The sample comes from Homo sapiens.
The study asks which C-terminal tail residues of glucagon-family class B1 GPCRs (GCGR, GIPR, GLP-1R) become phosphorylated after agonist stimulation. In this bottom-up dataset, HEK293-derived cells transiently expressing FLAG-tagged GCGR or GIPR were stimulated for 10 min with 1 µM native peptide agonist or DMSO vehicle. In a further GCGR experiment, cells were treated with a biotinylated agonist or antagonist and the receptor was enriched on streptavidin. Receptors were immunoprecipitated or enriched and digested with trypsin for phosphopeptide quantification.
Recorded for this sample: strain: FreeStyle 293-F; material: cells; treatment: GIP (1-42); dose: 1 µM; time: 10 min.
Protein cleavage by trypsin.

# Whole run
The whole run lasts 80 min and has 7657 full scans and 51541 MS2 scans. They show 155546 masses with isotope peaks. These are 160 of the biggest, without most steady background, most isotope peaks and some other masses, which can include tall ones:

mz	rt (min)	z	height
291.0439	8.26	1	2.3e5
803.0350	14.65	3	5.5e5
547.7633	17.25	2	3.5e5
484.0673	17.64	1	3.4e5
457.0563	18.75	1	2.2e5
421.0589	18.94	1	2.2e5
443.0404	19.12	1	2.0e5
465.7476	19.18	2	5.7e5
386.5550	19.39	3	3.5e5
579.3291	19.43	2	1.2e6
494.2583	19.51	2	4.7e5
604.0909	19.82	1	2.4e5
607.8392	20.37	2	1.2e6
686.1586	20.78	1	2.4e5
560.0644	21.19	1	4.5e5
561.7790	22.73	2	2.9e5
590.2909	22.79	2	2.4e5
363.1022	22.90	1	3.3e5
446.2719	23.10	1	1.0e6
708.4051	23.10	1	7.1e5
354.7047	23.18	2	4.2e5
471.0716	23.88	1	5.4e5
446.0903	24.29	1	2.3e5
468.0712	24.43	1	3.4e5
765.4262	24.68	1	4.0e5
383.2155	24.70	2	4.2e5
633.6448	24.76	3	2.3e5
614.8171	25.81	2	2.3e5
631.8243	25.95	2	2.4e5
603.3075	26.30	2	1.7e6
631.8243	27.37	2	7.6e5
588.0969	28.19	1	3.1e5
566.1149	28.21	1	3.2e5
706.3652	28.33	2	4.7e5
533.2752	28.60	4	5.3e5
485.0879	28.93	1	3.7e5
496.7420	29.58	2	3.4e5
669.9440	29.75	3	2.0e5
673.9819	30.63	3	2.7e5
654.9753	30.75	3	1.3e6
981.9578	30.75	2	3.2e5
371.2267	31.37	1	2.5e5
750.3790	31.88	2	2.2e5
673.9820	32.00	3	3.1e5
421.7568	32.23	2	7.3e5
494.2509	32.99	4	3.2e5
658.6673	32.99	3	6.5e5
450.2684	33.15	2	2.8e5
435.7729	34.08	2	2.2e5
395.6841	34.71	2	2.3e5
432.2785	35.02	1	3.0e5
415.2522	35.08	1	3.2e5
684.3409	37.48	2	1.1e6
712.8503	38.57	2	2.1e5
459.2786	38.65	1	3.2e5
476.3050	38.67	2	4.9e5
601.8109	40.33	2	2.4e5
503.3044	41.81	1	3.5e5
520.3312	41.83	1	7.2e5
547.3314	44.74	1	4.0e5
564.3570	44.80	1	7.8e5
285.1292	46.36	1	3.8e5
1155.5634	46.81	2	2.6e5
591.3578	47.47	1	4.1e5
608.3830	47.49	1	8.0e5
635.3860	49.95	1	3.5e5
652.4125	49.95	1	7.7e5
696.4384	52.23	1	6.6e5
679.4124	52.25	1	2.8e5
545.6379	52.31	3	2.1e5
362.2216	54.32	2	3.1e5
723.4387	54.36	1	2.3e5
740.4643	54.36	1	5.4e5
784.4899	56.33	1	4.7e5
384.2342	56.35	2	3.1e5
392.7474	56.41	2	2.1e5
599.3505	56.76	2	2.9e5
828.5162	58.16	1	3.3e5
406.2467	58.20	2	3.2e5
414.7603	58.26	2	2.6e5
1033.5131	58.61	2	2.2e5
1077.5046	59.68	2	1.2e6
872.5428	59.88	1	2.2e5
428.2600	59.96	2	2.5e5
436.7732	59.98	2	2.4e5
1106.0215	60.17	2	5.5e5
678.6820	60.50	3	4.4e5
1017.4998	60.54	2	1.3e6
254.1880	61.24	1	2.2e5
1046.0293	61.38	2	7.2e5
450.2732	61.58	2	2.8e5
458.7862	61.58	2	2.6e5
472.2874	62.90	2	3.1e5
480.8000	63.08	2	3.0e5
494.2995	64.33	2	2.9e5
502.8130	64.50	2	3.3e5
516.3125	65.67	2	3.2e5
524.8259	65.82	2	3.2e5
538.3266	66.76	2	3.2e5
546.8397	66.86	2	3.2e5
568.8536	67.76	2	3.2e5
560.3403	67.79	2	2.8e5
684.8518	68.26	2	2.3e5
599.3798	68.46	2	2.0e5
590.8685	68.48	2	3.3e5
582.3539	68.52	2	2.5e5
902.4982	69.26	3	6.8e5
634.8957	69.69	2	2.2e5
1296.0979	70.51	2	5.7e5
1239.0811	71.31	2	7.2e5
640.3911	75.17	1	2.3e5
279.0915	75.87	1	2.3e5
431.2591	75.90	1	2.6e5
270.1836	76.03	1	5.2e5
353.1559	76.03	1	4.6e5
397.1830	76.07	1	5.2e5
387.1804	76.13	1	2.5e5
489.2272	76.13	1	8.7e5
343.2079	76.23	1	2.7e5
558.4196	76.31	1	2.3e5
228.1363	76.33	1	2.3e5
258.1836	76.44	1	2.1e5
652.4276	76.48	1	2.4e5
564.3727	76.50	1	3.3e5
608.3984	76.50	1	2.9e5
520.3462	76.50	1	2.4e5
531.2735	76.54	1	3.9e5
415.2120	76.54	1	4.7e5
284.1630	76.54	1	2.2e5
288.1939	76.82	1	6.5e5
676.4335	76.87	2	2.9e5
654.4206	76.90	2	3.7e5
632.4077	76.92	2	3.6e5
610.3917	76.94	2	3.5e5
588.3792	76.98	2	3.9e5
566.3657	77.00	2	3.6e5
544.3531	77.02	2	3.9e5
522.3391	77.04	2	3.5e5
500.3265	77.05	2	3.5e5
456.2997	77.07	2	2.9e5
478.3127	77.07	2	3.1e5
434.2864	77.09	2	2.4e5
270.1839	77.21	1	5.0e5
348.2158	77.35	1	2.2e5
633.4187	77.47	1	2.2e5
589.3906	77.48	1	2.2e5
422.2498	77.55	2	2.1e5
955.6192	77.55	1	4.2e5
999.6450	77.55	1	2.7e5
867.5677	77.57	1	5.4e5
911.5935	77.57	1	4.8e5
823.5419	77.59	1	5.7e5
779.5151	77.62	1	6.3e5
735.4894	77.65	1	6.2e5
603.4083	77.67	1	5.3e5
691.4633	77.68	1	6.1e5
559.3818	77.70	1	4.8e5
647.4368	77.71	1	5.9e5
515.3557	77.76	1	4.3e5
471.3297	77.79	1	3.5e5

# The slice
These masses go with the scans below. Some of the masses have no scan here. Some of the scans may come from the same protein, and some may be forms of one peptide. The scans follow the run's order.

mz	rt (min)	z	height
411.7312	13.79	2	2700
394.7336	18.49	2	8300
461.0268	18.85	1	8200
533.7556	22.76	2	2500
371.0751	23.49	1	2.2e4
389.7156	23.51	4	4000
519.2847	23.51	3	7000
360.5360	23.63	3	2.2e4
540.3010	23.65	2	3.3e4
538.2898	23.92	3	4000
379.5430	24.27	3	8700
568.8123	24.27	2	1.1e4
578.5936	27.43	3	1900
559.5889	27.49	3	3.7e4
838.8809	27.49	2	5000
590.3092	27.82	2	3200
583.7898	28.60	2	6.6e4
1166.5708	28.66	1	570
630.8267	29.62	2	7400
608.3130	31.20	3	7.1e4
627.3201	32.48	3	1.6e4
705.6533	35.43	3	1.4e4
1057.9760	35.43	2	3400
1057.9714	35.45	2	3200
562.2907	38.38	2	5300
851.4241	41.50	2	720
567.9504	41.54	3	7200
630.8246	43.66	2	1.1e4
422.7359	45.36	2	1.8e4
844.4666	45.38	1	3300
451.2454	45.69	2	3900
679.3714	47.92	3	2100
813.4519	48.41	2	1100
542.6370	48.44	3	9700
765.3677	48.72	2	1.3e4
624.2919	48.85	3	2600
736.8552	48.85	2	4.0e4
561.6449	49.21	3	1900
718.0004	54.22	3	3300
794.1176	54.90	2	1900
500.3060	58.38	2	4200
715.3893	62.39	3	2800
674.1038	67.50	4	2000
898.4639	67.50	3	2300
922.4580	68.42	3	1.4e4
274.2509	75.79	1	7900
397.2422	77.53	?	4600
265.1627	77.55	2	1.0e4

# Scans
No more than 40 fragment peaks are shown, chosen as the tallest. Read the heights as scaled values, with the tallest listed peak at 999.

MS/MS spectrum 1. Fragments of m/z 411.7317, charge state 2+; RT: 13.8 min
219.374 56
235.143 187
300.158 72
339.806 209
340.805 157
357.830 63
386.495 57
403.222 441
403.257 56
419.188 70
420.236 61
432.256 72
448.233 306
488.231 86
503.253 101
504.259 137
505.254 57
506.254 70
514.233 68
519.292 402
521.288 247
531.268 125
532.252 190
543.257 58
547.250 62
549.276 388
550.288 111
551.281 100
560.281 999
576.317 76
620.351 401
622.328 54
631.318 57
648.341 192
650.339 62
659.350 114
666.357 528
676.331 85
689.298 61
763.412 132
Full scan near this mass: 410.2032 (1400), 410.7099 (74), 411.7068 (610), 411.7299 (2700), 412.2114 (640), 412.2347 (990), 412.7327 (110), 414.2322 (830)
Proposed sequence: RFSGTVR (confidence 0.99)
Source protein: Large ribosomal subunit protein uL1 (RPL10A, P62906) (or a close relative)
Fragment ions: 432.256 = y4+, 519.292 = y5+, 666.357 = y6+, 448.233 = b4+, 549.276 = b5+, 648.341 = b6+, 531.268 = b5-H2O+, 532.252 = b5-NH3+, 631.318 = b6-NH3+, 420.236 = a4+, 620.351 = a6+, 403.222 = prec-NH3++

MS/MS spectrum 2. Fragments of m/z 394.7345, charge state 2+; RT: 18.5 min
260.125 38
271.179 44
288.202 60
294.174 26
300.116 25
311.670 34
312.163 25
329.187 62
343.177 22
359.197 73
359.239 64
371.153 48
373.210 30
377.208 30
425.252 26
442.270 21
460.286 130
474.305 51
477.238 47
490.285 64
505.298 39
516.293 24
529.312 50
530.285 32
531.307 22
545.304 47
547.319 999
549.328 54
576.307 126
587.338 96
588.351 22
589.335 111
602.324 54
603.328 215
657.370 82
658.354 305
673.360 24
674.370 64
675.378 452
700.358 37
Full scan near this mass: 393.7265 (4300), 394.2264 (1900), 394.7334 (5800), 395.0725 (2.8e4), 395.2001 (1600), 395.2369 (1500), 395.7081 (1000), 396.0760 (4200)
Proposed sequence: IQSTALR (confidence 0.99)
Source protein: Acetyl-CoA carboxylase 1 (ACACA, Q13085)
Fragment ions: 288.202 = y2+, 359.239 = y3+, 460.286 = y4+, 547.319 = y5+, 675.378 = y6+, 271.179 = y2-NH3+, 529.312 = y5-H2O+, 657.370 = y6-H2O+, 658.354 = y6-NH3+, 260.125 = int STA, 373.210 = int STAL

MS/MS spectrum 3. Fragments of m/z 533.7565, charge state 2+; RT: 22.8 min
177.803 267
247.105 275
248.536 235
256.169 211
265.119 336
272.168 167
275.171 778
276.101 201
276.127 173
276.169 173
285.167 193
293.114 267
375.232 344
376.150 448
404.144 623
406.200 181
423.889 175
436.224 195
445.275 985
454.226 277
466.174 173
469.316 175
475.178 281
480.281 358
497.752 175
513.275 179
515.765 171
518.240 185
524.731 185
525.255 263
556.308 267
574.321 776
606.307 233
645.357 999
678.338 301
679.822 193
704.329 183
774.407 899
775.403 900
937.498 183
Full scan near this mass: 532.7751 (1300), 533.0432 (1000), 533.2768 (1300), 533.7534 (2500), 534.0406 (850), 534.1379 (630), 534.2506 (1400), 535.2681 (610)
Proposed sequence: none found

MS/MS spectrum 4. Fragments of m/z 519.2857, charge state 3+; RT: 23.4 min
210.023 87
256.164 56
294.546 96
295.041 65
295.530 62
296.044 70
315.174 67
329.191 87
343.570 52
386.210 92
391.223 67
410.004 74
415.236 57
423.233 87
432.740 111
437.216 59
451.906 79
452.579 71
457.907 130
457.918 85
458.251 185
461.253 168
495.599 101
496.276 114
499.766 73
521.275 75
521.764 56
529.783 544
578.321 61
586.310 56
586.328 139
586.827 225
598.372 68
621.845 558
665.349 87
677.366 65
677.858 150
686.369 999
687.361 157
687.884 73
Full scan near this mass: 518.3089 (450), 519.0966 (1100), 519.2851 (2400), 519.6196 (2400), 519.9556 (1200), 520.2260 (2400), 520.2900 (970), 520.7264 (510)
Proposed sequence: AIEALHGHELRPGR (confidence 0.99)
Source protein: RNA-binding protein 14 (RBM14, Q96PK6)
Fragment ions: 329.191 = y3+, 598.372 = y5+, 432.740 = y7++, 461.253 = y8++, 529.783 = y9++, 586.328 = y10++, 621.845 = y11++, 686.369 = y12++, 521.275 = y9-NH3++, 677.366 = y12-H2O++, 677.858 = y12-NH3++, 437.216 = int GHEL

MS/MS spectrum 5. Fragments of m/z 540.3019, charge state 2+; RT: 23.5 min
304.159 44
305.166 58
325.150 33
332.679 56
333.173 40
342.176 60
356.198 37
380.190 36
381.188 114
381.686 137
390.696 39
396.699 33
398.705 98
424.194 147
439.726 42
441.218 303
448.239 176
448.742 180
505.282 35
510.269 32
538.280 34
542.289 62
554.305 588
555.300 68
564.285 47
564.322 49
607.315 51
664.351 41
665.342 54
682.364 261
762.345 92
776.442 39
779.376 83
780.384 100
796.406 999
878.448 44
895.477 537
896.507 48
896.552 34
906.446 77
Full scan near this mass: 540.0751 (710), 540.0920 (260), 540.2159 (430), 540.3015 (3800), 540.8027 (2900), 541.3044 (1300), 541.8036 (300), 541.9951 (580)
Proposed sequence: ALVNQLHER (confidence 0.99)
Source protein: Methylcrotonoyl-CoA carboxylase beta chain, mitochondrial (MCCC2, Q9HCC0)
Fragment ions: 304.159 = y2+, 441.218 = y3+, 554.305 = y4+, 682.364 = y5+, 796.406 = y6+, 398.705 = y6++, 895.477 = y7+, 448.239 = y7++, 776.442 = b7+, 424.194 = y3-NH3+, 664.351 = y5-H2O+, 665.342 = y5-NH3+, 332.679 = y5-H2O++, 333.173 = y5-NH3++, 779.376 = y6-NH3+, 878.448 = y7-NH3+, 439.726 = y7-NH3++, 342.176 = int VNQ, 380.190 = int LHE, 448.742 = y7++ isotope

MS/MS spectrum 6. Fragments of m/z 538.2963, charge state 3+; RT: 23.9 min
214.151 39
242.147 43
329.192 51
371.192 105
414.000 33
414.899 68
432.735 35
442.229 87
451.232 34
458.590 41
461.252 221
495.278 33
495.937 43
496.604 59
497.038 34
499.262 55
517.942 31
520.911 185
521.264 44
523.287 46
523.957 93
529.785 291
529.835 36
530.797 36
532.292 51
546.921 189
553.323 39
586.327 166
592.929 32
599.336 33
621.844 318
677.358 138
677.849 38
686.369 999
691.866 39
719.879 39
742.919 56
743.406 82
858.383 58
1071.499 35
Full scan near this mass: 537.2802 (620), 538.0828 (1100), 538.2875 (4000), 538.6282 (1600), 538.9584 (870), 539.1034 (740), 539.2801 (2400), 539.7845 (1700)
Against scan 4, this peptide measures about 57.03 Da heavier. The peaks in common include that scan's y3+, y7++, y8++, y9++, y10++, y11++ and y12++.
Proposed sequence: [+57.0215]-AIEALHGHELRPGR (confidence 0.85) / another sequence or form (confidence 0.15)
Source protein: RNA-binding protein 14 (RBM14, Q96PK6)
Fragment ions: 329.192 = y3+, 432.735 = y7++, 461.252 = y8++, 529.785 = y9++, 586.327 = y10++, 621.844 = y11++, 414.899 = y11+++, 686.369 = y12++, 742.919 = y13++, 242.147 = b2+, 371.192 = b3+, 442.229 = b4+, 719.879 = b13++, 521.264 = y9-NH3++, 677.358 = y12-H2O++, 677.849 = y12-NH3++, 214.151 = a2+, 532.292 = prec-H2O+++, 451.232 = int EALH

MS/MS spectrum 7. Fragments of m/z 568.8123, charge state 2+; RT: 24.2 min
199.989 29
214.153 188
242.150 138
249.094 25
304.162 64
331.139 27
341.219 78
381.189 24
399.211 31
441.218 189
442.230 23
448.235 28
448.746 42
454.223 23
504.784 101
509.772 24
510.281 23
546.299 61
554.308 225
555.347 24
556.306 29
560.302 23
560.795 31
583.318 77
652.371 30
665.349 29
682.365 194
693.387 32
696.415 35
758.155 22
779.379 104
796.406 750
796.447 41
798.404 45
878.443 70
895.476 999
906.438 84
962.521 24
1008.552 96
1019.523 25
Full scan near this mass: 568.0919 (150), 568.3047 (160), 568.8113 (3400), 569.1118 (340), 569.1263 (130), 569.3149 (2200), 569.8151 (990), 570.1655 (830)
Relative to scan 5, the neutral mass is about 57.02 Da heavier. The peaks in common include that scan's y2+, y3+, y4+, y5+, y6+, y7+ and y7++.
Proposed sequence: [+57.0215]-ALVNQLHER (confidence 0.85) / another sequence or form (confidence 0.15)
Source protein: Methylcrotonoyl-CoA carboxylase beta chain, mitochondrial (MCCC2, Q9HCC0)
Fragment ions: 304.162 = y2+, 441.218 = y3+, 554.308 = y4+, 682.365 = y5+, 796.406 = y6+, 895.476 = y7+, 448.235 = y7++, 1008.552 = y8+, 504.784 = y8++, 242.150 = b2+, 341.219 = b3+, 583.318 = b5+, 696.415 = b6+, 962.521 = b8+, 665.349 = y5-NH3+, 779.379 = y6-NH3+, 878.443 = y7-NH3+, 214.153 = a2+, 560.302 = prec-NH3++

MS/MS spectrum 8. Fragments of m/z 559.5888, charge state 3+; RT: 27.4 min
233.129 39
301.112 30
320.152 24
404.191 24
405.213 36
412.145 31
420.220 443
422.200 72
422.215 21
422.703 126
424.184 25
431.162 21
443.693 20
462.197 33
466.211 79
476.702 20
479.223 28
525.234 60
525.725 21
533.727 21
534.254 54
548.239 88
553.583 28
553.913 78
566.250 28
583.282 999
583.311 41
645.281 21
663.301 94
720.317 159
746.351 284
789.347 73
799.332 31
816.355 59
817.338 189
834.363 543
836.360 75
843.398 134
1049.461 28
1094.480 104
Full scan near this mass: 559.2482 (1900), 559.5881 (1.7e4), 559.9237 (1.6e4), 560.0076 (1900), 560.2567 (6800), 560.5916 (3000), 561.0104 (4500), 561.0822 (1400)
Proposed sequence: KFEEEGNPYYSSAR (confidence 0.99)
Source protein: Methylcrotonoyl-CoA carboxylase beta chain, mitochondrial (MCCC2, Q9HCC0)
Fragment ions: 420.220 = y4+, 583.282 = y5+, 746.351 = y6+, 843.398 = y7+, 422.200 = y7++, 479.223 = y8++, 405.213 = b3+, 534.254 = b4+, 663.301 = b5+, 720.317 = b6+, 834.363 = b7+, 466.211 = b8++, 1094.480 = b9+, 566.250 = y5-NH3+, 645.281 = b5-H2O+, 816.355 = b7-H2O+, 817.338 = b7-NH3+, 553.583 = prec-H2O+++, 553.913 = prec-NH3+++, 301.112 = int EGN, 424.184 = int PYY

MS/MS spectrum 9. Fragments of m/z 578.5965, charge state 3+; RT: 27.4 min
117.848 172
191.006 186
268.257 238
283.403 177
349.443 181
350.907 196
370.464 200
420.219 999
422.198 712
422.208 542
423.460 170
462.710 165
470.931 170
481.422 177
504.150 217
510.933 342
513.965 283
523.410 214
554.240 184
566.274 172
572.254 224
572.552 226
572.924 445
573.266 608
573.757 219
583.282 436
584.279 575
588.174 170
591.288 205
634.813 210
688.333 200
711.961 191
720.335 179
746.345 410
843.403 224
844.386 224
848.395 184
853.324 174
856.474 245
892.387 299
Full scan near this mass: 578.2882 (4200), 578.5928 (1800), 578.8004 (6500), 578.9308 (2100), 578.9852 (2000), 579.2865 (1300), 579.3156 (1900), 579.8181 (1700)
Proposed sequence: [+57.0215]-KFEEEGNPYYSSAR (confidence 0.30) / another sequence or form (confidence 0.70)
Source protein: Methylcrotonoyl-CoA carboxylase beta chain, mitochondrial (MCCC2, Q9HCC0), if the peptide is right
Fragment ions: 420.219 = y4+, 583.282 = y5+, 746.345 = y6+, 843.403 = y7+, 422.208 = y7++, 572.254 = y10++, 591.288 = b4+, 573.266 = b4-H2O+, 572.924 = prec-NH3+++

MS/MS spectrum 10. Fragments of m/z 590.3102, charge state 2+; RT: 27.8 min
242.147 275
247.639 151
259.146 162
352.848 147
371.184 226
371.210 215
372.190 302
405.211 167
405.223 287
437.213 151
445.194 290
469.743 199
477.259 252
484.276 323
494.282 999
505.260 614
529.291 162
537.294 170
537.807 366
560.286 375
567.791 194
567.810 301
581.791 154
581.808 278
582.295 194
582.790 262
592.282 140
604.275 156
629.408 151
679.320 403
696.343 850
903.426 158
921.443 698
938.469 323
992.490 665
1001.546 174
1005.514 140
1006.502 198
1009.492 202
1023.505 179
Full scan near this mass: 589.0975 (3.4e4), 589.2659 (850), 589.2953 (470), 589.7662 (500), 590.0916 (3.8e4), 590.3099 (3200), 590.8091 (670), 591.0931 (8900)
Proposed sequence: [+57.0215]-LAELSDYRR (confidence 0.80) / another sequence or form (confidence 0.20)
Source protein: RNA-binding protein 14 (RBM14, Q96PK6), if the peptide is right
Fragment ions: 494.282 = y3+, 696.343 = y5+, 405.211 = y6++, 938.469 = y7+, 469.743 = y7++, 1009.492 = y8+, 505.260 = y8++, 242.147 = b2+, 484.276 = b4+, 1005.514 = b8+, 477.259 = y3-NH3+, 592.282 = y4-NH3+, 679.320 = y5-NH3+, 921.443 = y7-NH3+, 992.490 = y8-NH3+, 581.791 = prec-NH3++, 445.194 = int ELSD, 582.295 = prec-NH3++ isotope

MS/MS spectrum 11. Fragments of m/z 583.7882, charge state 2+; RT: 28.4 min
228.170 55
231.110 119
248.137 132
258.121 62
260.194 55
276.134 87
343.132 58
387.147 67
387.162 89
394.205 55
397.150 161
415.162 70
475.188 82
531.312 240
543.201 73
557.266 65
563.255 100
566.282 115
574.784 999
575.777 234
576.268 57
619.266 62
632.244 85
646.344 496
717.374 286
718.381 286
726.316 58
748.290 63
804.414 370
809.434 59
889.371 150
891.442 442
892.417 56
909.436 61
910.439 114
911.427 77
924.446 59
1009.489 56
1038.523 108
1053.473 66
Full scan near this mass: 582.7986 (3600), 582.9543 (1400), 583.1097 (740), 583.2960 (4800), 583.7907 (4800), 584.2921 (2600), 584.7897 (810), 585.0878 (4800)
Proposed sequence: QFSSADEAALK (confidence 0.99)
Source protein: Methylcrotonoyl-CoA carboxylase beta chain, mitochondrial (MCCC2, Q9HCC0)
Fragment ions: 260.194 = y2+, 531.312 = y5+, 646.344 = y6+, 717.374 = y7+, 804.414 = y8+, 891.442 = y9+, 1038.523 = y10+, 276.134 = b2+, 258.121 = b2-H2O+, 748.290 = b7-NH3+, 889.371 = b9-H2O+, 248.137 = a2+, 574.784 = prec-H2O++

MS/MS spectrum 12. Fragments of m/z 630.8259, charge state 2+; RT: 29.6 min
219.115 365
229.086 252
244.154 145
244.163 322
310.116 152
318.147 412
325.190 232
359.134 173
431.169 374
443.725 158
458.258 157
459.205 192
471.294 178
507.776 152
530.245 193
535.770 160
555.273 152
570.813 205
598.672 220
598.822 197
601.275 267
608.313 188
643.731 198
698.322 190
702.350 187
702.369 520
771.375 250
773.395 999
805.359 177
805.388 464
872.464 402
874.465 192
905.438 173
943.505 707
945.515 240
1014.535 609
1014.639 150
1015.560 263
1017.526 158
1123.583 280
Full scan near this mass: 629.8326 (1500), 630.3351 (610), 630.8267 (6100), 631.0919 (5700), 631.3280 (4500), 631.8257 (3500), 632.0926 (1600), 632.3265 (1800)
Proposed sequence: M[+15.9949]VAAVAC[+57.0215]AQVPK (confidence 0.99)
Source protein: Methylcrotonoyl-CoA carboxylase beta chain, mitochondrial (MCCC2, Q9HCC0)
Fragment ions: 244.163 = y2+, 471.294 = y4+, 702.369 = y6+, 773.395 = y7+, 872.464 = y8+, 943.505 = y9+, 1014.535 = y10+, 507.776 = y10++, 318.147 = b3+, 219.115 = a2+, 598.822 = prec-CH4SO++, 431.169 = int AC[+57.0215]AQ

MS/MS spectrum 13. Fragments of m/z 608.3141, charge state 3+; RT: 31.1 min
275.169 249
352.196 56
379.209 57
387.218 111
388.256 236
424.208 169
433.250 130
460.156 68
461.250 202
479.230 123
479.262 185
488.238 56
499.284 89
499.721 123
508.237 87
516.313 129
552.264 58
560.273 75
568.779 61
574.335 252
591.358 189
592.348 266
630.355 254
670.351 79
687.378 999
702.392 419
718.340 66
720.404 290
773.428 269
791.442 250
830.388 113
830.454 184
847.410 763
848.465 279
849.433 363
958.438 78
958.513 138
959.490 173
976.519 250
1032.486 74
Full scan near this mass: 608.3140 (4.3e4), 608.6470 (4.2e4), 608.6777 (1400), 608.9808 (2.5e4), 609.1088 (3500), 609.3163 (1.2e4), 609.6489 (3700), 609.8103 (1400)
Proposed sequence: EIVHIQAGQC[+57.0215]GNQIGAK (confidence 0.50) / EIVHLQAGQC[+57.0215]GNQIGAK (confidence 0.50)
Mass alone cannot separate the I and L versions.
Source protein: Tubulin beta-4B chain (TUBB4B, P68371) (or a close relative)
Fragment ions, taking the likeliest candidate: 275.169 = y3+, 388.256 = y4+, 516.313 = y5+, 630.355 = y6+, 687.378 = y7+, 847.410 = y8+, 424.208 = y8++, 488.238 = y9++, 1032.486 = y10+, 552.264 = y11++, 479.262 = b4+, 592.348 = b5+, 720.404 = b6+, 791.442 = b7+, 848.465 = b8+, 976.519 = b9+, 568.779 = b10++, 718.340 = b13++, 499.284 = y5-NH3+, 670.351 = y7-NH3+, 830.388 = y8-NH3+, 958.438 = y9-NH3+, 508.237 = y10-NH3++, 461.250 = b4-H2O+, 574.335 = b5-H2O+, 702.392 = b6-H2O+, 352.196 = b6-NH3++, 773.428 = b7-H2O+, 387.218 = b7-H2O++, 830.454 = b8-H2O+, 958.513 = b9-H2O+, 959.490 = b9-NH3+, 560.273 = b10-NH3++, 379.209 = int HIQ

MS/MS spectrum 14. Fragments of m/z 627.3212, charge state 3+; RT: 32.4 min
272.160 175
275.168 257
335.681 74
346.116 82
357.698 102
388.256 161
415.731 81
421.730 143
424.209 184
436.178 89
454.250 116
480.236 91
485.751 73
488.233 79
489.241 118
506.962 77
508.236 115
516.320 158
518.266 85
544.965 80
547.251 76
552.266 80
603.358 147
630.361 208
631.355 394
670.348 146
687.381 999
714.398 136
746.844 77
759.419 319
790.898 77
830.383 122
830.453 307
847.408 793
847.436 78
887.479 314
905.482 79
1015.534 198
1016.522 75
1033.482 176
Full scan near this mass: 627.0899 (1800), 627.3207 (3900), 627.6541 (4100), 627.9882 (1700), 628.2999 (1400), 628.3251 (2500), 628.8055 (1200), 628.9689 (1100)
Proposed sequence: [+57.0215]-EIVHIQAGQC[+57.0215]GNQIGAK (confidence 0.35) / [+57.0215]-EIVHLQAGQC[+57.0215]GNQIGAK (confidence 0.35) / E[+57.0215]IVHIQAGQC[+57.0215]GNQIGAK (confidence 0.10) / another sequence or form (confidence 0.20)
Source protein: Tubulin beta-4B chain (TUBB4B, P68371) (or a close relative)
Fragment ions, taking the likeliest candidate: 275.168 = y3+, 388.256 = y4+, 516.320 = y5+, 630.361 = y6+, 687.381 = y7+, 847.408 = y8+, 424.209 = y8++, 488.233 = y9++, 552.266 = y11++, 790.898 = y15++, 847.436 = y16++, 905.482 = b8+, 746.844 = b13++, 670.348 = y7-NH3+, 335.681 = y7-NH3++, 830.383 = y8-NH3+, 508.236 = y10-NH3++, 518.266 = b4-H2O+, 631.355 = b5-H2O+, 759.419 = b6-H2O+, 830.453 = b7-H2O+, 415.731 = b7-H2O++, 887.479 = b8-H2O+, 1015.534 = b9-H2O+, 1016.522 = b9-NH3+, 272.160 = a2+, 346.116 = int GQC[+57.0215]

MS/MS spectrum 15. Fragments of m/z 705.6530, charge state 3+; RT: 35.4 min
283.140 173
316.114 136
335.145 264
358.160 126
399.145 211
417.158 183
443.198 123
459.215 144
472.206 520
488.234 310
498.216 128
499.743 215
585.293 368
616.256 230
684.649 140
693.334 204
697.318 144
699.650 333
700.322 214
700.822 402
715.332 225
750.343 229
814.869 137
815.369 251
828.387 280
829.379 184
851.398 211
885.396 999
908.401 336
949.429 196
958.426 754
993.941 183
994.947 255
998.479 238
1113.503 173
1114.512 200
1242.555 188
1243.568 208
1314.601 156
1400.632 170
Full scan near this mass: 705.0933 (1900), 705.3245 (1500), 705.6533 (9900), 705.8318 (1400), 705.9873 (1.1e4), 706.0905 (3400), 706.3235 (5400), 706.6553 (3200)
Proposed sequence: [+57.0215]-AATGEEVSAEDLGGADLHC[+57.0215]R (confidence 0.85) / another sequence or form (confidence 0.15)
Source protein: Methylcrotonoyl-CoA carboxylase beta chain, mitochondrial (MCCC2, Q9HCC0)
Fragment ions: 335.145 = y2+, 472.206 = y3+, 585.293 = y4+, 700.322 = y5+, 828.387 = y7+, 885.396 = y8+, 443.198 = y8++, 998.479 = y9+, 499.743 = y9++, 1113.503 = y10+, 1242.555 = y11+, 1400.632 = y13+, 700.822 = y13++, 750.343 = y14++, 814.869 = y15++, 958.426 = y18++, 993.941 = y19++, 616.256 = b6+, 715.332 = b7+, 949.429 = y18-H2O++, 283.140 = b3-H2O+, 697.318 = b7-H2O+, 699.650 = prec-H2O+++, 316.114 = int GEE, 358.160 = int EEV, 417.158 = int TGEE, 815.369 = y15++ isotope, 1114.512 = y10+ isotope, 1243.568 = y11+ isotope

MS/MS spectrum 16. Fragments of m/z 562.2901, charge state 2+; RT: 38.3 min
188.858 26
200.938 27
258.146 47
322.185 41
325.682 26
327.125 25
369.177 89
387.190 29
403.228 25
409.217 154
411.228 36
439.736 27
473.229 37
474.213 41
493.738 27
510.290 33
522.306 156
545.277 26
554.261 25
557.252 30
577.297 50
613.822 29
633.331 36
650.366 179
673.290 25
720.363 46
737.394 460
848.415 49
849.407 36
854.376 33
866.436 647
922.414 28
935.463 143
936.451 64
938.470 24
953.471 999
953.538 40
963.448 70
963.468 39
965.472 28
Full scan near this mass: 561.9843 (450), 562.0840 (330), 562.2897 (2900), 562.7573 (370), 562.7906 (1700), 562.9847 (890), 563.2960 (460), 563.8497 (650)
Proposed sequence: [+57.0215]-LSESQLSFR (confidence 0.80) / another sequence or form (confidence 0.20)
Source protein: RNA-binding protein 14 (RBM14, Q96PK6), if the peptide is right
Fragment ions: 322.185 = y2+, 409.217 = y3+, 522.306 = y4+, 650.366 = y5+, 325.682 = y5++, 737.394 = y6+, 866.436 = y7+, 953.471 = y8+, 258.146 = b2+, 387.190 = b3+, 474.213 = b4+, 633.331 = y5-NH3+, 720.363 = y6-NH3+, 848.415 = y7-H2O+, 849.407 = y7-NH3+, 935.463 = y8-H2O+, 936.451 = y8-NH3+, 369.177 = b3-H2O+

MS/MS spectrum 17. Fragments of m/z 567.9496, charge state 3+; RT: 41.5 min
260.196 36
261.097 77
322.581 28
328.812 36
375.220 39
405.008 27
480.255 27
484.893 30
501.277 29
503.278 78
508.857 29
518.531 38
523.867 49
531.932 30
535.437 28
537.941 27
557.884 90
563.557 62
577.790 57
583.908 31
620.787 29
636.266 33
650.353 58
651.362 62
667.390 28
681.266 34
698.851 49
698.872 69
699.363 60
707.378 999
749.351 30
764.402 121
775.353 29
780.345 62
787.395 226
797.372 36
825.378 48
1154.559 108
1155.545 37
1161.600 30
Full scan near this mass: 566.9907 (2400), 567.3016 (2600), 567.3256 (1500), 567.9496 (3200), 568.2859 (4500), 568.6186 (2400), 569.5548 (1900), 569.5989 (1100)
Proposed sequence: [+57.0215]-AC[+57.0215]PRPEGLNFQDLK (confidence 0.85) / another sequence or form (confidence 0.15)
Source protein: Replication protein A 32 kDa subunit (RPA2, P15927)
Fragment ions: 260.196 = y2+, 375.220 = y3+, 503.278 = y4+, 650.353 = y5+, 764.402 = y6+, 707.378 = y12++, 787.395 = y13++, 825.378 = b7+, 698.872 = y12-NH3++, 261.097 = a2+, 797.372 = a7+, 480.255 = int PRPE

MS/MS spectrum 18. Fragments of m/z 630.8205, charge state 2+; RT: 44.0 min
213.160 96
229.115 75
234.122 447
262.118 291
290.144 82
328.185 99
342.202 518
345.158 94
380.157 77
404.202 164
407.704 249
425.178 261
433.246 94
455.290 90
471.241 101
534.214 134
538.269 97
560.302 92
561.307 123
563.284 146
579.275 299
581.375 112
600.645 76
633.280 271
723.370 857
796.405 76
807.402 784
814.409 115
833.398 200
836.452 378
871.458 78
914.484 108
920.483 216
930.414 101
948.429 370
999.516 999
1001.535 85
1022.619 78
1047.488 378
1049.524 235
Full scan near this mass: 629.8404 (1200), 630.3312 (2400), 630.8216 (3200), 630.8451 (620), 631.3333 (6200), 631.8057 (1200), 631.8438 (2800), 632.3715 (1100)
Proposed sequence: [+57.0215]-GFYIYQEGVK (confidence 0.30) / another sequence or form (confidence 0.70)
Source protein: Trifunctional enzyme subunit alpha, mitochondrial (HADHA, P40939), if the peptide is right
Fragment ions: 560.302 = y5+, 723.370 = y6+, 836.452 = y7+, 999.516 = y8+, 262.118 = b2+, 425.178 = b3+, 538.269 = b4+, 234.122 = a2+

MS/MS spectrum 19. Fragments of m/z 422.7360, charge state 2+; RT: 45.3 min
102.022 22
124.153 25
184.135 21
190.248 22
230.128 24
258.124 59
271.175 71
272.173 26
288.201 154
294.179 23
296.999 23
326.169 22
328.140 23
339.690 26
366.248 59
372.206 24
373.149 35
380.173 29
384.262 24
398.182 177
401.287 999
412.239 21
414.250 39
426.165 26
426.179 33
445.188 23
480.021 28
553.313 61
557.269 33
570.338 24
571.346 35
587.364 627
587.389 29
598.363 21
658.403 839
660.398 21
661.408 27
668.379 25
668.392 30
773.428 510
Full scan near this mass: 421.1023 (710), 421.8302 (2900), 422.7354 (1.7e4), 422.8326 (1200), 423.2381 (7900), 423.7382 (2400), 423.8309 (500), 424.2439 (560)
Proposed sequence: ADAWLLR (confidence 0.99)
Source protein: Transmembrane protein 160 (TMEM160, Q9NX00)
Fragment ions: 288.201 = y2+, 401.287 = y3+, 587.364 = y4+, 658.403 = y5+, 773.428 = y6+, 557.269 = b5+, 271.175 = y2-NH3+, 384.262 = y3-NH3+, 570.338 = y4-NH3+, 426.179 = b4-H2O+, 230.128 = int AW-CO, 258.124 = int AW, 373.149 = int DAW

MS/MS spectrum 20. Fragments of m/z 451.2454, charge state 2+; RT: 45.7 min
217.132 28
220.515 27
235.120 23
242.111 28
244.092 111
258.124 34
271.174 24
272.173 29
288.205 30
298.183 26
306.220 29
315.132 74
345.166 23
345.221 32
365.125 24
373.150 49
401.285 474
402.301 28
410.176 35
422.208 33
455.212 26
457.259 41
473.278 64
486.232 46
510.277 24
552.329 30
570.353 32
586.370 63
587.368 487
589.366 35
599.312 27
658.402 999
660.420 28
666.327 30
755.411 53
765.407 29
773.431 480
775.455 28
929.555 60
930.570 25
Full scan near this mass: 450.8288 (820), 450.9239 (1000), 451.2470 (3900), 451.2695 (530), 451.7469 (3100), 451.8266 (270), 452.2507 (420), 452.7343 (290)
Against scan 19, this peptide measures about 57.02 Da heavier. Shared peaks include that scan's y2+, y3+, y4+, y5+ and y6+.
Proposed sequence: [+57.0215]-ADAWLLR (confidence 0.85) / another sequence or form (confidence 0.15)
Source protein: Transmembrane protein 160 (TMEM160, Q9NX00)
Fragment ions: 288.205 = y2+, 401.285 = y3+, 587.368 = y4+, 658.402 = y5+, 773.431 = y6+, 244.092 = b2+, 315.132 = b3+, 271.174 = y2-NH3+, 755.411 = y6-H2O+, 258.124 = int AW, 373.150 = int DAW, 486.232 = int DAWL

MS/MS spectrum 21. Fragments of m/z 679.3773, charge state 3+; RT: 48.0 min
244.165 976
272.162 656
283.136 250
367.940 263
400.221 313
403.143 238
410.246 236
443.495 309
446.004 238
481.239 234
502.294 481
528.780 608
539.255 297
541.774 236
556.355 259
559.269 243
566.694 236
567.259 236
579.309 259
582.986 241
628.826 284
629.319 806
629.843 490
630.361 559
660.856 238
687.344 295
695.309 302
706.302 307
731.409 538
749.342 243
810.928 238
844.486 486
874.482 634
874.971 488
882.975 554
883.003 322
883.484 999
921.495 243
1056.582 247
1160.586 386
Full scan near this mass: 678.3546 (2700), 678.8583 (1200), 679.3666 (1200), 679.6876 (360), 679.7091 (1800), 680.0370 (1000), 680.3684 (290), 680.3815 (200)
Proposed sequence: [+57.0215]-TIQVENSHLILTGAGALNK (confidence 0.35) / another sequence or form (confidence 0.65)
Source protein: Acetyl-CoA carboxylase 1 (ACACA, Q13085), if the peptide is right
Fragment ions: 502.294 = y5+, 630.361 = y7+, 731.409 = y8+, 844.486 = y9+, 882.975 = y17++, 272.162 = b2+, 400.221 = b3+, 874.482 = y17-NH3++, 244.165 = a2+, 883.484 = y17++ isotope

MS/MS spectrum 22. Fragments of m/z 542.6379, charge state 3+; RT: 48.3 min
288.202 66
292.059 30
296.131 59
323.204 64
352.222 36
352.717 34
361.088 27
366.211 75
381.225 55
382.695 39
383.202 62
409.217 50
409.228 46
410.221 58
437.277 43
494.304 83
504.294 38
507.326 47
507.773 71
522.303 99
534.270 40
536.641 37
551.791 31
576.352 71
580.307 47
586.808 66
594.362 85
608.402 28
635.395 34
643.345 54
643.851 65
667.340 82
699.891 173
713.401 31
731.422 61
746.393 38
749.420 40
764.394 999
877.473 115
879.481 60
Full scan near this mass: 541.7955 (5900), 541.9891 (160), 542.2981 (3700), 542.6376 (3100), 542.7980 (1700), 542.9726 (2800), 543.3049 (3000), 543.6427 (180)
Proposed sequence: QVLIASHLPSYELR (confidence 0.99)
Source protein: Acetyl-CoA carboxylase 1 (ACACA, Q13085)
Fragment ions: 288.202 = y2+, 580.307 = y4+, 667.340 = y5+, 764.394 = y6+, 382.695 = y6++, 877.473 = y7+, 507.773 = y8++, 586.808 = y10++, 643.345 = y11++, 699.891 = y12++, 749.420 = b7+, 746.393 = y6-H2O+, 323.204 = b3-H2O+, 437.277 = b4-NH3+, 507.326 = b5-H2O+, 594.362 = b6-H2O+, 731.422 = b7-H2O+, 366.211 = b7-H2O++, 536.641 = prec-H2O+++, 409.217 = int IASH, 643.851 = y11++ isotope

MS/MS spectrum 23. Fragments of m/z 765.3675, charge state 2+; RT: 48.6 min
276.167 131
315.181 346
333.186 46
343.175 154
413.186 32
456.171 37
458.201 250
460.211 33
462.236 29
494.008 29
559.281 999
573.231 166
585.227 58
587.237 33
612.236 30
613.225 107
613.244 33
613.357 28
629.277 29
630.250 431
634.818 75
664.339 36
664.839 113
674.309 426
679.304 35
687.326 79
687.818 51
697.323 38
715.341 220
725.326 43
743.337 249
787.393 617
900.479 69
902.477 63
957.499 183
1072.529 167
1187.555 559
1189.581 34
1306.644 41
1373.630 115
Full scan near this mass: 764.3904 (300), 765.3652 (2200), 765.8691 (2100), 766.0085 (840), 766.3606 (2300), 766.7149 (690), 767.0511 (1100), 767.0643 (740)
Proposed sequence: [+57.0215]-VWDDGIIDPADTR (confidence 0.85) / another sequence or form (confidence 0.15)
Source protein: Methylcrotonoyl-CoA carboxylase beta chain, mitochondrial (MCCC2, Q9HCC0)
Fragment ions: 276.167 = y2+, 462.236 = y4+, 559.281 = y5+, 674.309 = y6+, 787.393 = y7+, 900.479 = y8+, 957.499 = y9+, 1072.529 = y10+, 1187.555 = y11+, 1373.630 = y12+, 687.326 = y12++, 343.175 = b2+, 458.201 = b3+, 573.231 = b4+, 630.250 = b5+, 743.337 = b6+, 612.236 = b5-H2O+, 725.326 = b6-H2O+, 315.181 = a2+, 715.341 = a6+

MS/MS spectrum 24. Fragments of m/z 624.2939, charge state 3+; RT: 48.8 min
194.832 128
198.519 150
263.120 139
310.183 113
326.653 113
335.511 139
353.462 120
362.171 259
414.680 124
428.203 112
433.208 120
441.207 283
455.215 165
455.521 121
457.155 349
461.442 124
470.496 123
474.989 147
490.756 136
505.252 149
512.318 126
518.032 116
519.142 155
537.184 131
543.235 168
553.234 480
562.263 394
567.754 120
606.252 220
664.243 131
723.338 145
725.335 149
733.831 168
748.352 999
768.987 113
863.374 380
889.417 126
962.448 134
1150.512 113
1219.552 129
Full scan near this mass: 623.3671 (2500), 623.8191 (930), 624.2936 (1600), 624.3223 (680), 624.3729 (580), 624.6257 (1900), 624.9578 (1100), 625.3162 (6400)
Proposed sequence: HMFHVAWVDPEDPYK (confidence 0.90)
Source protein: Acetyl-CoA carboxylase 1 (ACACA, Q13085)
Fragment ions: 748.352 = y6+, 863.374 = y7+, 962.448 = y8+, 1219.552 = y10+, 553.234 = b4+, 326.653 = b5++, 723.338 = b6+, 362.171 = b6++, 455.215 = b7++, 562.263 = b9++, 457.155 = int DPED

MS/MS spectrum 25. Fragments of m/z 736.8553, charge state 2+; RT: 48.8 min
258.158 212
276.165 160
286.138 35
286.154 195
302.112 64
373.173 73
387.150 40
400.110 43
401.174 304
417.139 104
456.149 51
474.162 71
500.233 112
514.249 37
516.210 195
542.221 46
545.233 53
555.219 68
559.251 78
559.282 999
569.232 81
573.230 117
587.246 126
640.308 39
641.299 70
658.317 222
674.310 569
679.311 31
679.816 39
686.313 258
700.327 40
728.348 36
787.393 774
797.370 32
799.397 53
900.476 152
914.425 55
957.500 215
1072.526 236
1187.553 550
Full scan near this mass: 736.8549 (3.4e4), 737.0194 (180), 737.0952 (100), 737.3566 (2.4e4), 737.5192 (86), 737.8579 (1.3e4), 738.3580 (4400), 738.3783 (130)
Relative to scan 23, this peptide measures about 57.02 Da lighter. Shared peaks include that scan's y2+, y5+, y6+, y7+, y8+, y9+, y10+ and y11+. Shifted by that mass: that scan's b2+ to 286.154, b4+ to 516.210, b5+ to 573.230, b6+ to 686.313.
Proposed sequence: VWDDGIIDPADTR (confidence 0.99)
Source protein: Methylcrotonoyl-CoA carboxylase beta chain, mitochondrial (MCCC2, Q9HCC0)
Fragment ions: 276.165 = y2+, 559.282 = y5+, 674.310 = y6+, 787.393 = y7+, 900.476 = y8+, 957.500 = y9+, 1072.526 = y10+, 1187.553 = y11+, 286.154 = b2+, 516.210 = b4+, 573.230 = b5+, 686.313 = b6+, 799.397 = b7+, 914.425 = b8+, 555.219 = b5-H2O+, 258.158 = a2+, 545.233 = a5+, 658.317 = a6+, 286.138 = int DGI, 302.112 = int WD, 417.139 = int WDD, 474.162 = int WDDG

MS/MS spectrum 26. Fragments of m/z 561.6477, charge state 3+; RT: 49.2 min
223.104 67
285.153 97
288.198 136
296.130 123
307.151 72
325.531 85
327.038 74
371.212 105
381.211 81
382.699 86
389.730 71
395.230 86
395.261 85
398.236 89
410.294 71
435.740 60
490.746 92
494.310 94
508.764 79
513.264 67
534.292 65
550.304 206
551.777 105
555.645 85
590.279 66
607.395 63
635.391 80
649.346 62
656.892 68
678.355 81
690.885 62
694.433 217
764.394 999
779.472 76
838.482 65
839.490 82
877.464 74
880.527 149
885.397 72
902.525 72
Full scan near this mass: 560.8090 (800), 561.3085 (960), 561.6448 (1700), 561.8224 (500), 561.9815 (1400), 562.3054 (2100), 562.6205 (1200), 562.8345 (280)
Proposed sequence: [+57.0215]-QVLIASHLPSYELR (confidence 0.40) / another sequence or form (confidence 0.60)
Source protein: Acetyl-CoA carboxylase 1 (ACACA, Q13085), if the peptide is right
Fragment ions: 288.198 = y2+, 764.394 = y6+, 382.699 = y6++, 877.464 = y7+, 285.153 = b2+, 398.236 = b3+, 690.885 = y12-H2O++, 381.211 = b3-NH3+, 902.525 = b8-NH3+, 555.645 = prec-H2O+++, 590.279 = int PSYEL

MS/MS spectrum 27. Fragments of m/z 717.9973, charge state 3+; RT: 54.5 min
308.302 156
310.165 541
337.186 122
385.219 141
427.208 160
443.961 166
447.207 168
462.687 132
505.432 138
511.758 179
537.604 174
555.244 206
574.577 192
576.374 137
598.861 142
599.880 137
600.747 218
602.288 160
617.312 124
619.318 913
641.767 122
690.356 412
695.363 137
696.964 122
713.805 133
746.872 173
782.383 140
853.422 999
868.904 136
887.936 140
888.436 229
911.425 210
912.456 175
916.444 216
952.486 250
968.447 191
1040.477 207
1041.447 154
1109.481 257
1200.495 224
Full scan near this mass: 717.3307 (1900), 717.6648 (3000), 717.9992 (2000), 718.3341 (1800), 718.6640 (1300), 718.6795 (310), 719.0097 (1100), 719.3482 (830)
Proposed sequence: RLDYFSEEC[+57.0215]VYAPEAFR (confidence 0.99)
Source protein: Cytoplasmic tRNA 2-thiolation protein 1 (CTU1, Q7Z7A3)
Fragment ions: 619.318 = y5+, 310.165 = y5++, 690.356 = y6+, 853.422 = y7+, 427.208 = y7++, 952.486 = y8+, 385.219 = b3+, 782.383 = b6+, 911.425 = b7+, 1040.477 = b8+, 1200.495 = b9+, 600.747 = b9++, 602.288 = y5-NH3+, 447.207 = b7-H2O++, 641.767 = b10-NH3++

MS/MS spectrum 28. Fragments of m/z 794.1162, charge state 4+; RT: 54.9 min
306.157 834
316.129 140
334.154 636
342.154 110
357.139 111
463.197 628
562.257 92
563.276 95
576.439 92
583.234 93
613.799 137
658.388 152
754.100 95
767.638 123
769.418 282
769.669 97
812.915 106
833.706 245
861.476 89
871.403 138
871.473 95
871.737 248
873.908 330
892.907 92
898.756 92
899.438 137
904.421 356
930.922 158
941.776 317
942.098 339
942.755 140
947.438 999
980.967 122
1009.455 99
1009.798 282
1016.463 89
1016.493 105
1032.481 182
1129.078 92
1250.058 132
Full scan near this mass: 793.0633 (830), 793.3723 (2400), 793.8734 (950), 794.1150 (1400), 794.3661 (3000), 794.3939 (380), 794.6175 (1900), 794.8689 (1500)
Proposed sequence: FWEVISDEHGIDPTGTYH[+57.0215]GDSDLQLER (confidence 0.35) / another sequence or form (confidence 0.65)
Source protein: Tubulin beta-4B chain (TUBB4B, P68371) (or a close relative), if the peptide is right
Fragment ions: 658.388 = y5+, 1032.481 = y9+, 613.799 = y10++, 930.922 = y16++, 1250.058 = y22++, 833.706 = y22+++, 871.403 = y23+++, 904.421 = y24+++, 947.438 = y25+++, 1009.455 = y26+++, 334.154 = b2+, 463.197 = b3+, 562.257 = b4+, 892.907 = b16++, 306.157 = a2+, 316.129 = int WE, 871.737 = y23+++ isotope, 1009.798 = y26+++ isotope

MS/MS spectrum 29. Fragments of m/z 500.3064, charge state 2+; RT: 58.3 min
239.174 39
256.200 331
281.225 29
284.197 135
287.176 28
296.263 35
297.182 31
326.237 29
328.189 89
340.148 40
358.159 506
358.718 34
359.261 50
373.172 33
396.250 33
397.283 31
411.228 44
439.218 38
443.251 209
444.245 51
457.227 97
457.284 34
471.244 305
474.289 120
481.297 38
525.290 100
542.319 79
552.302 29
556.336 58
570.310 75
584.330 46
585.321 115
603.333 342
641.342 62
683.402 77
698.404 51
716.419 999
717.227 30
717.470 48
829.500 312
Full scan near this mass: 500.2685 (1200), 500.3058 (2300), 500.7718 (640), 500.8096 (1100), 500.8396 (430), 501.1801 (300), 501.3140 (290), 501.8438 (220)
Proposed sequence: [+57.0215]-LLLEDLVK (confidence 0.85) / another sequence or form (confidence 0.15)
Source protein: Acetyl-CoA carboxylase 1 (ACACA, Q13085)
Fragment ions: 359.261 = y3+, 474.289 = y4+, 603.333 = y5+, 716.419 = y6+, 358.718 = y6++, 829.500 = y7+, 284.197 = b2+, 397.283 = b3+, 641.342 = b5+, 585.321 = y5-H2O+, 698.404 = y6-H2O+, 256.200 = a2+, 340.148 = int LED-H2O, 358.159 = int LED, 457.227 = int EDLV, 471.244 = int LLED

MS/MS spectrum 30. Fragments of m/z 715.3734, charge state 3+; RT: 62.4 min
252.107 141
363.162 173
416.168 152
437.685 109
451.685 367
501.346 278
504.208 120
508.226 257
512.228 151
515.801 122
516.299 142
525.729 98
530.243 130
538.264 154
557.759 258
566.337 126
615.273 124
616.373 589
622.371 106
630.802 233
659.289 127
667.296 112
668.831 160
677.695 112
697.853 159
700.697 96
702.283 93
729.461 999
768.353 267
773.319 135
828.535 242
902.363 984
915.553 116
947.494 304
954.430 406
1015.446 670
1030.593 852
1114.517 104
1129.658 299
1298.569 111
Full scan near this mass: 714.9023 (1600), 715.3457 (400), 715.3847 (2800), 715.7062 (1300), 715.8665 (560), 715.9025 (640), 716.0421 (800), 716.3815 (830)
Proposed sequence: GH[+57.0215]YTEGAELVDSVLDVVRK (confidence 0.40) / [+57.0215]-GHYTEGAELVDSVLDVVRK (confidence 0.25) / another sequence or form (confidence 0.35)
Too few site-determining ions to place the modification firmly.
Source protein: Tubulin beta-4B chain (TUBB4B, P68371) (or a close relative), if the peptide is right
Fragment ions, taking the likeliest candidate: 501.346 = y4+, 616.373 = y5+, 729.461 = y6+, 828.535 = y7+, 915.553 = y8+, 1030.593 = y9+, 515.801 = y9++, 1129.658 = y10+, 252.107 = b2+, 702.283 = b6+, 773.319 = b7+, 902.363 = b8+, 451.685 = b8++, 1015.446 = b9+, 508.226 = b9++, 1114.517 = b10+, 557.759 = b10++, 615.273 = b11++, 1298.569 = b12-H2O+, 516.299 = y9++ isotope

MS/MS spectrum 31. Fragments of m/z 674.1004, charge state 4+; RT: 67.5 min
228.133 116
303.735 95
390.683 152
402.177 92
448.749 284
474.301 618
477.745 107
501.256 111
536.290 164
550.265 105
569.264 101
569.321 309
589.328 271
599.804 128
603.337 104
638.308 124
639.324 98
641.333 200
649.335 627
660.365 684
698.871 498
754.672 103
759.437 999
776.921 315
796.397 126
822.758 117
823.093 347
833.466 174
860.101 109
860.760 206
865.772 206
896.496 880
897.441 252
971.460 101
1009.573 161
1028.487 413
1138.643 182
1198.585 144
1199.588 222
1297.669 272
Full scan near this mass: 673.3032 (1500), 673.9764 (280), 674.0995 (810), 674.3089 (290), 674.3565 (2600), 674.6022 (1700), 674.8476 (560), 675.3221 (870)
Proposed sequence: VQAERPDTMLGVVC[+57.0215]GALHVADVSLR (confidence 0.99)
Source protein: Acetyl-CoA carboxylase 1 (ACACA, Q13085)
Fragment ions: 474.301 = y4+, 589.328 = y5+, 660.365 = y6+, 759.437 = y7+, 896.496 = y8+, 448.749 = y8++, 1009.573 = y9+, 569.321 = y11++, 776.921 = y15++, 833.466 = y16++, 822.758 = y23+++, 228.133 = b2+, 796.397 = b7+, 897.441 = b8+, 1028.487 = b9+, 1198.585 = b11+, 599.804 = b11++, 1297.669 = b12+, 649.335 = b12++, 698.871 = b13++

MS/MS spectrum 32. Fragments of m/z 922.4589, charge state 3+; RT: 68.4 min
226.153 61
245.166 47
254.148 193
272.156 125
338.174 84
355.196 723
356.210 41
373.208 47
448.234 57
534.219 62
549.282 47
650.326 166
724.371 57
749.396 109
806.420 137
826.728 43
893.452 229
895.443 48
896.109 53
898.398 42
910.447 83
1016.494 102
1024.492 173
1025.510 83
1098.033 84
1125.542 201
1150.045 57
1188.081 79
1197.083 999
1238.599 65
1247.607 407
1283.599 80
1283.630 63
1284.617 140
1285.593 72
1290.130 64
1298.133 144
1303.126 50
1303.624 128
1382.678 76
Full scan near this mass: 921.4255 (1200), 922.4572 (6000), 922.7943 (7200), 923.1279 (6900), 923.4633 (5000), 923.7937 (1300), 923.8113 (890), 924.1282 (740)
Proposed sequence: [+57.0215]-LTTPTYGDLNHLVSATMSGVTTC[+57.0215]LR (confidence 0.85) / another sequence or form (confidence 0.15)
Source protein: Tubulin beta-4B chain (TUBB4B, P68371) (or a close relative)
Fragment ions: 448.234 = y3+, 549.282 = y4+, 650.326 = y5+, 749.396 = y6+, 806.420 = y7+, 893.452 = y8+, 1024.492 = y9+, 1125.542 = y10+, 1283.599 = y12+, 1382.678 = y13+, 1016.494 = y19++, 1098.033 = y20++, 1197.083 = y22++, 1247.607 = y23++, 1298.133 = y24++, 373.208 = b3+, 1188.081 = y22-H2O++, 1238.599 = y23-H2O++, 254.148 = b2-H2O+, 355.196 = b3-H2O+, 534.219 = int PTYGD

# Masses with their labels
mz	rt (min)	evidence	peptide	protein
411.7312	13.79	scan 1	RFSGTVR	RPL10A (or a close relative)
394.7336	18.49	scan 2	IQSTALR	ACACA
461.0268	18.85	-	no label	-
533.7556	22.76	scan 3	no label	-
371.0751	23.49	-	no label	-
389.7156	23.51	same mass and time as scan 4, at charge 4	AIEALHGHELRPGR	RBM14
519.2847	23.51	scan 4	AIEALHGHELRPGR	RBM14
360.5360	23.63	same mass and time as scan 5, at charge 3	ALVNQLHER	MCCC2
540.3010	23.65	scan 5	ALVNQLHER	MCCC2
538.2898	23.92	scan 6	[+57.0215]-AIEALHGHELRPGR	RBM14
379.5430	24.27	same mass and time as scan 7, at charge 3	[+57.0215]-ALVNQLHER	MCCC2
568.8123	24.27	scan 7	[+57.0215]-ALVNQLHER	MCCC2
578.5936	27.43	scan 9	[+57.0215]-KFEEEGNPYYSSAR (only a guess)	MCCC2, if the peptide is right
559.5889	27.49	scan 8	KFEEEGNPYYSSAR	MCCC2
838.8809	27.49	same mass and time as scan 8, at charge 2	KFEEEGNPYYSSAR	MCCC2
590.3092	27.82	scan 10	[+57.0215]-LAELSDYRR (uncertain)	RBM14, if the peptide is right
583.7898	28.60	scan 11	QFSSADEAALK	MCCC2
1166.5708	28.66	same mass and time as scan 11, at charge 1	QFSSADEAALK	MCCC2
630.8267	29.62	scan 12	M[+15.9949]VAAVAC[+57.0215]AQVPK	MCCC2
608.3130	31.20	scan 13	EIVHIQAGQC[+57.0215]GNQIGAK (I or L uncertain)	TUBB4B (or a close relative)
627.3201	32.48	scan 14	[+57.0215]-EIVHIQAGQC[+57.0215]GNQIGAK (site uncertain)	TUBB4B (or a close relative)
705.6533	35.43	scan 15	[+57.0215]-AATGEEVSAEDLGGADLHC[+57.0215]R	MCCC2
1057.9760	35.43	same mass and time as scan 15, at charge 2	[+57.0215]-AATGEEVSAEDLGGADLHC[+57.0215]R	MCCC2
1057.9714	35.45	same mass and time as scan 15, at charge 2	[+57.0215]-AATGEEVSAEDLGGADLHC[+57.0215]R	MCCC2
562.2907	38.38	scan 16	[+57.0215]-LSESQLSFR (uncertain)	RBM14, if the peptide is right
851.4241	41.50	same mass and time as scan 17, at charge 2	[+57.0215]-AC[+57.0215]PRPEGLNFQDLK	RPA2
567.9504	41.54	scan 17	[+57.0215]-AC[+57.0215]PRPEGLNFQDLK	RPA2
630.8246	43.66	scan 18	[+57.0215]-GFYIYQEGVK (only a guess)	HADHA, if the peptide is right
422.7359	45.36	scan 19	ADAWLLR	TMEM160
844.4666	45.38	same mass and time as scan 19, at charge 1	ADAWLLR	TMEM160
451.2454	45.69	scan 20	[+57.0215]-ADAWLLR	TMEM160
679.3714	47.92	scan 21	[+57.0215]-TIQVENSHLILTGAGALNK (only a guess)	ACACA, if the peptide is right
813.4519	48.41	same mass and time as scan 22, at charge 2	QVLIASHLPSYELR	ACACA
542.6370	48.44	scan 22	QVLIASHLPSYELR	ACACA
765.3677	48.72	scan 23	[+57.0215]-VWDDGIIDPADTR	MCCC2
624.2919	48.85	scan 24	HMFHVAWVDPEDPYK	ACACA
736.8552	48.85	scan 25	VWDDGIIDPADTR	MCCC2
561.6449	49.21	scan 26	[+57.0215]-QVLIASHLPSYELR (only a guess)	ACACA, if the peptide is right
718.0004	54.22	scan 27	RLDYFSEEC[+57.0215]VYAPEAFR	CTU1
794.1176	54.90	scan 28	FWEVISDEHGIDPTGTYH[+57.0215]GDSDLQLER (only a guess)	TUBB4B (or a close relative), if the peptide is right
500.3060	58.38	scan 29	[+57.0215]-LLLEDLVK	ACACA
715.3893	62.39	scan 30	GH[+57.0215]YTEGAELVDSVLDVVRK (only a guess)	TUBB4B (or a close relative), if the peptide is right
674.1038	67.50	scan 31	VQAERPDTMLGVVC[+57.0215]GALHVADVSLR	ACACA
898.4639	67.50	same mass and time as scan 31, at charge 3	VQAERPDTMLGVVC[+57.0215]GALHVADVSLR	ACACA
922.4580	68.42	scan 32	[+57.0215]-LTTPTYGDLNHLVSATMSGVTTC[+57.0215]LR	TUBB4B (or a close relative)
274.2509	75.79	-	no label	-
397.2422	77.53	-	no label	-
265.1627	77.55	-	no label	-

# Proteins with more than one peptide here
- Scans 2, 22, 24, 29 and 31: 5 peptides of Acetyl-CoA carboxylase 1 (ACACA, Q13085). These scans cover residues 621-645, 839-845, 1083-1096, 1732-1746 and 2222-2229 of its 2346 residues. Scans 21 and 26 may belong here too.
- Scans 5, 7, 8, 11, 12, 15, 23 and 25: 6 peptides of Methylcrotonoyl-CoA carboxylase beta chain, mitochondrial (MCCC2, Q9HCC0). These scans cover residues 51-59, 249-268, 425-436, 496-506 and 512-538 of its 563 residues. Scan 9 may belong here too.
- Scans 13, 14 and 32: 2 peptides of Tubulin beta-4B chain (TUBB4B, P68371). These scans cover residues 3-19 and 217-241 of its 445 residues. Each could also come from a close relative. Scans 28 and 30 may belong here too.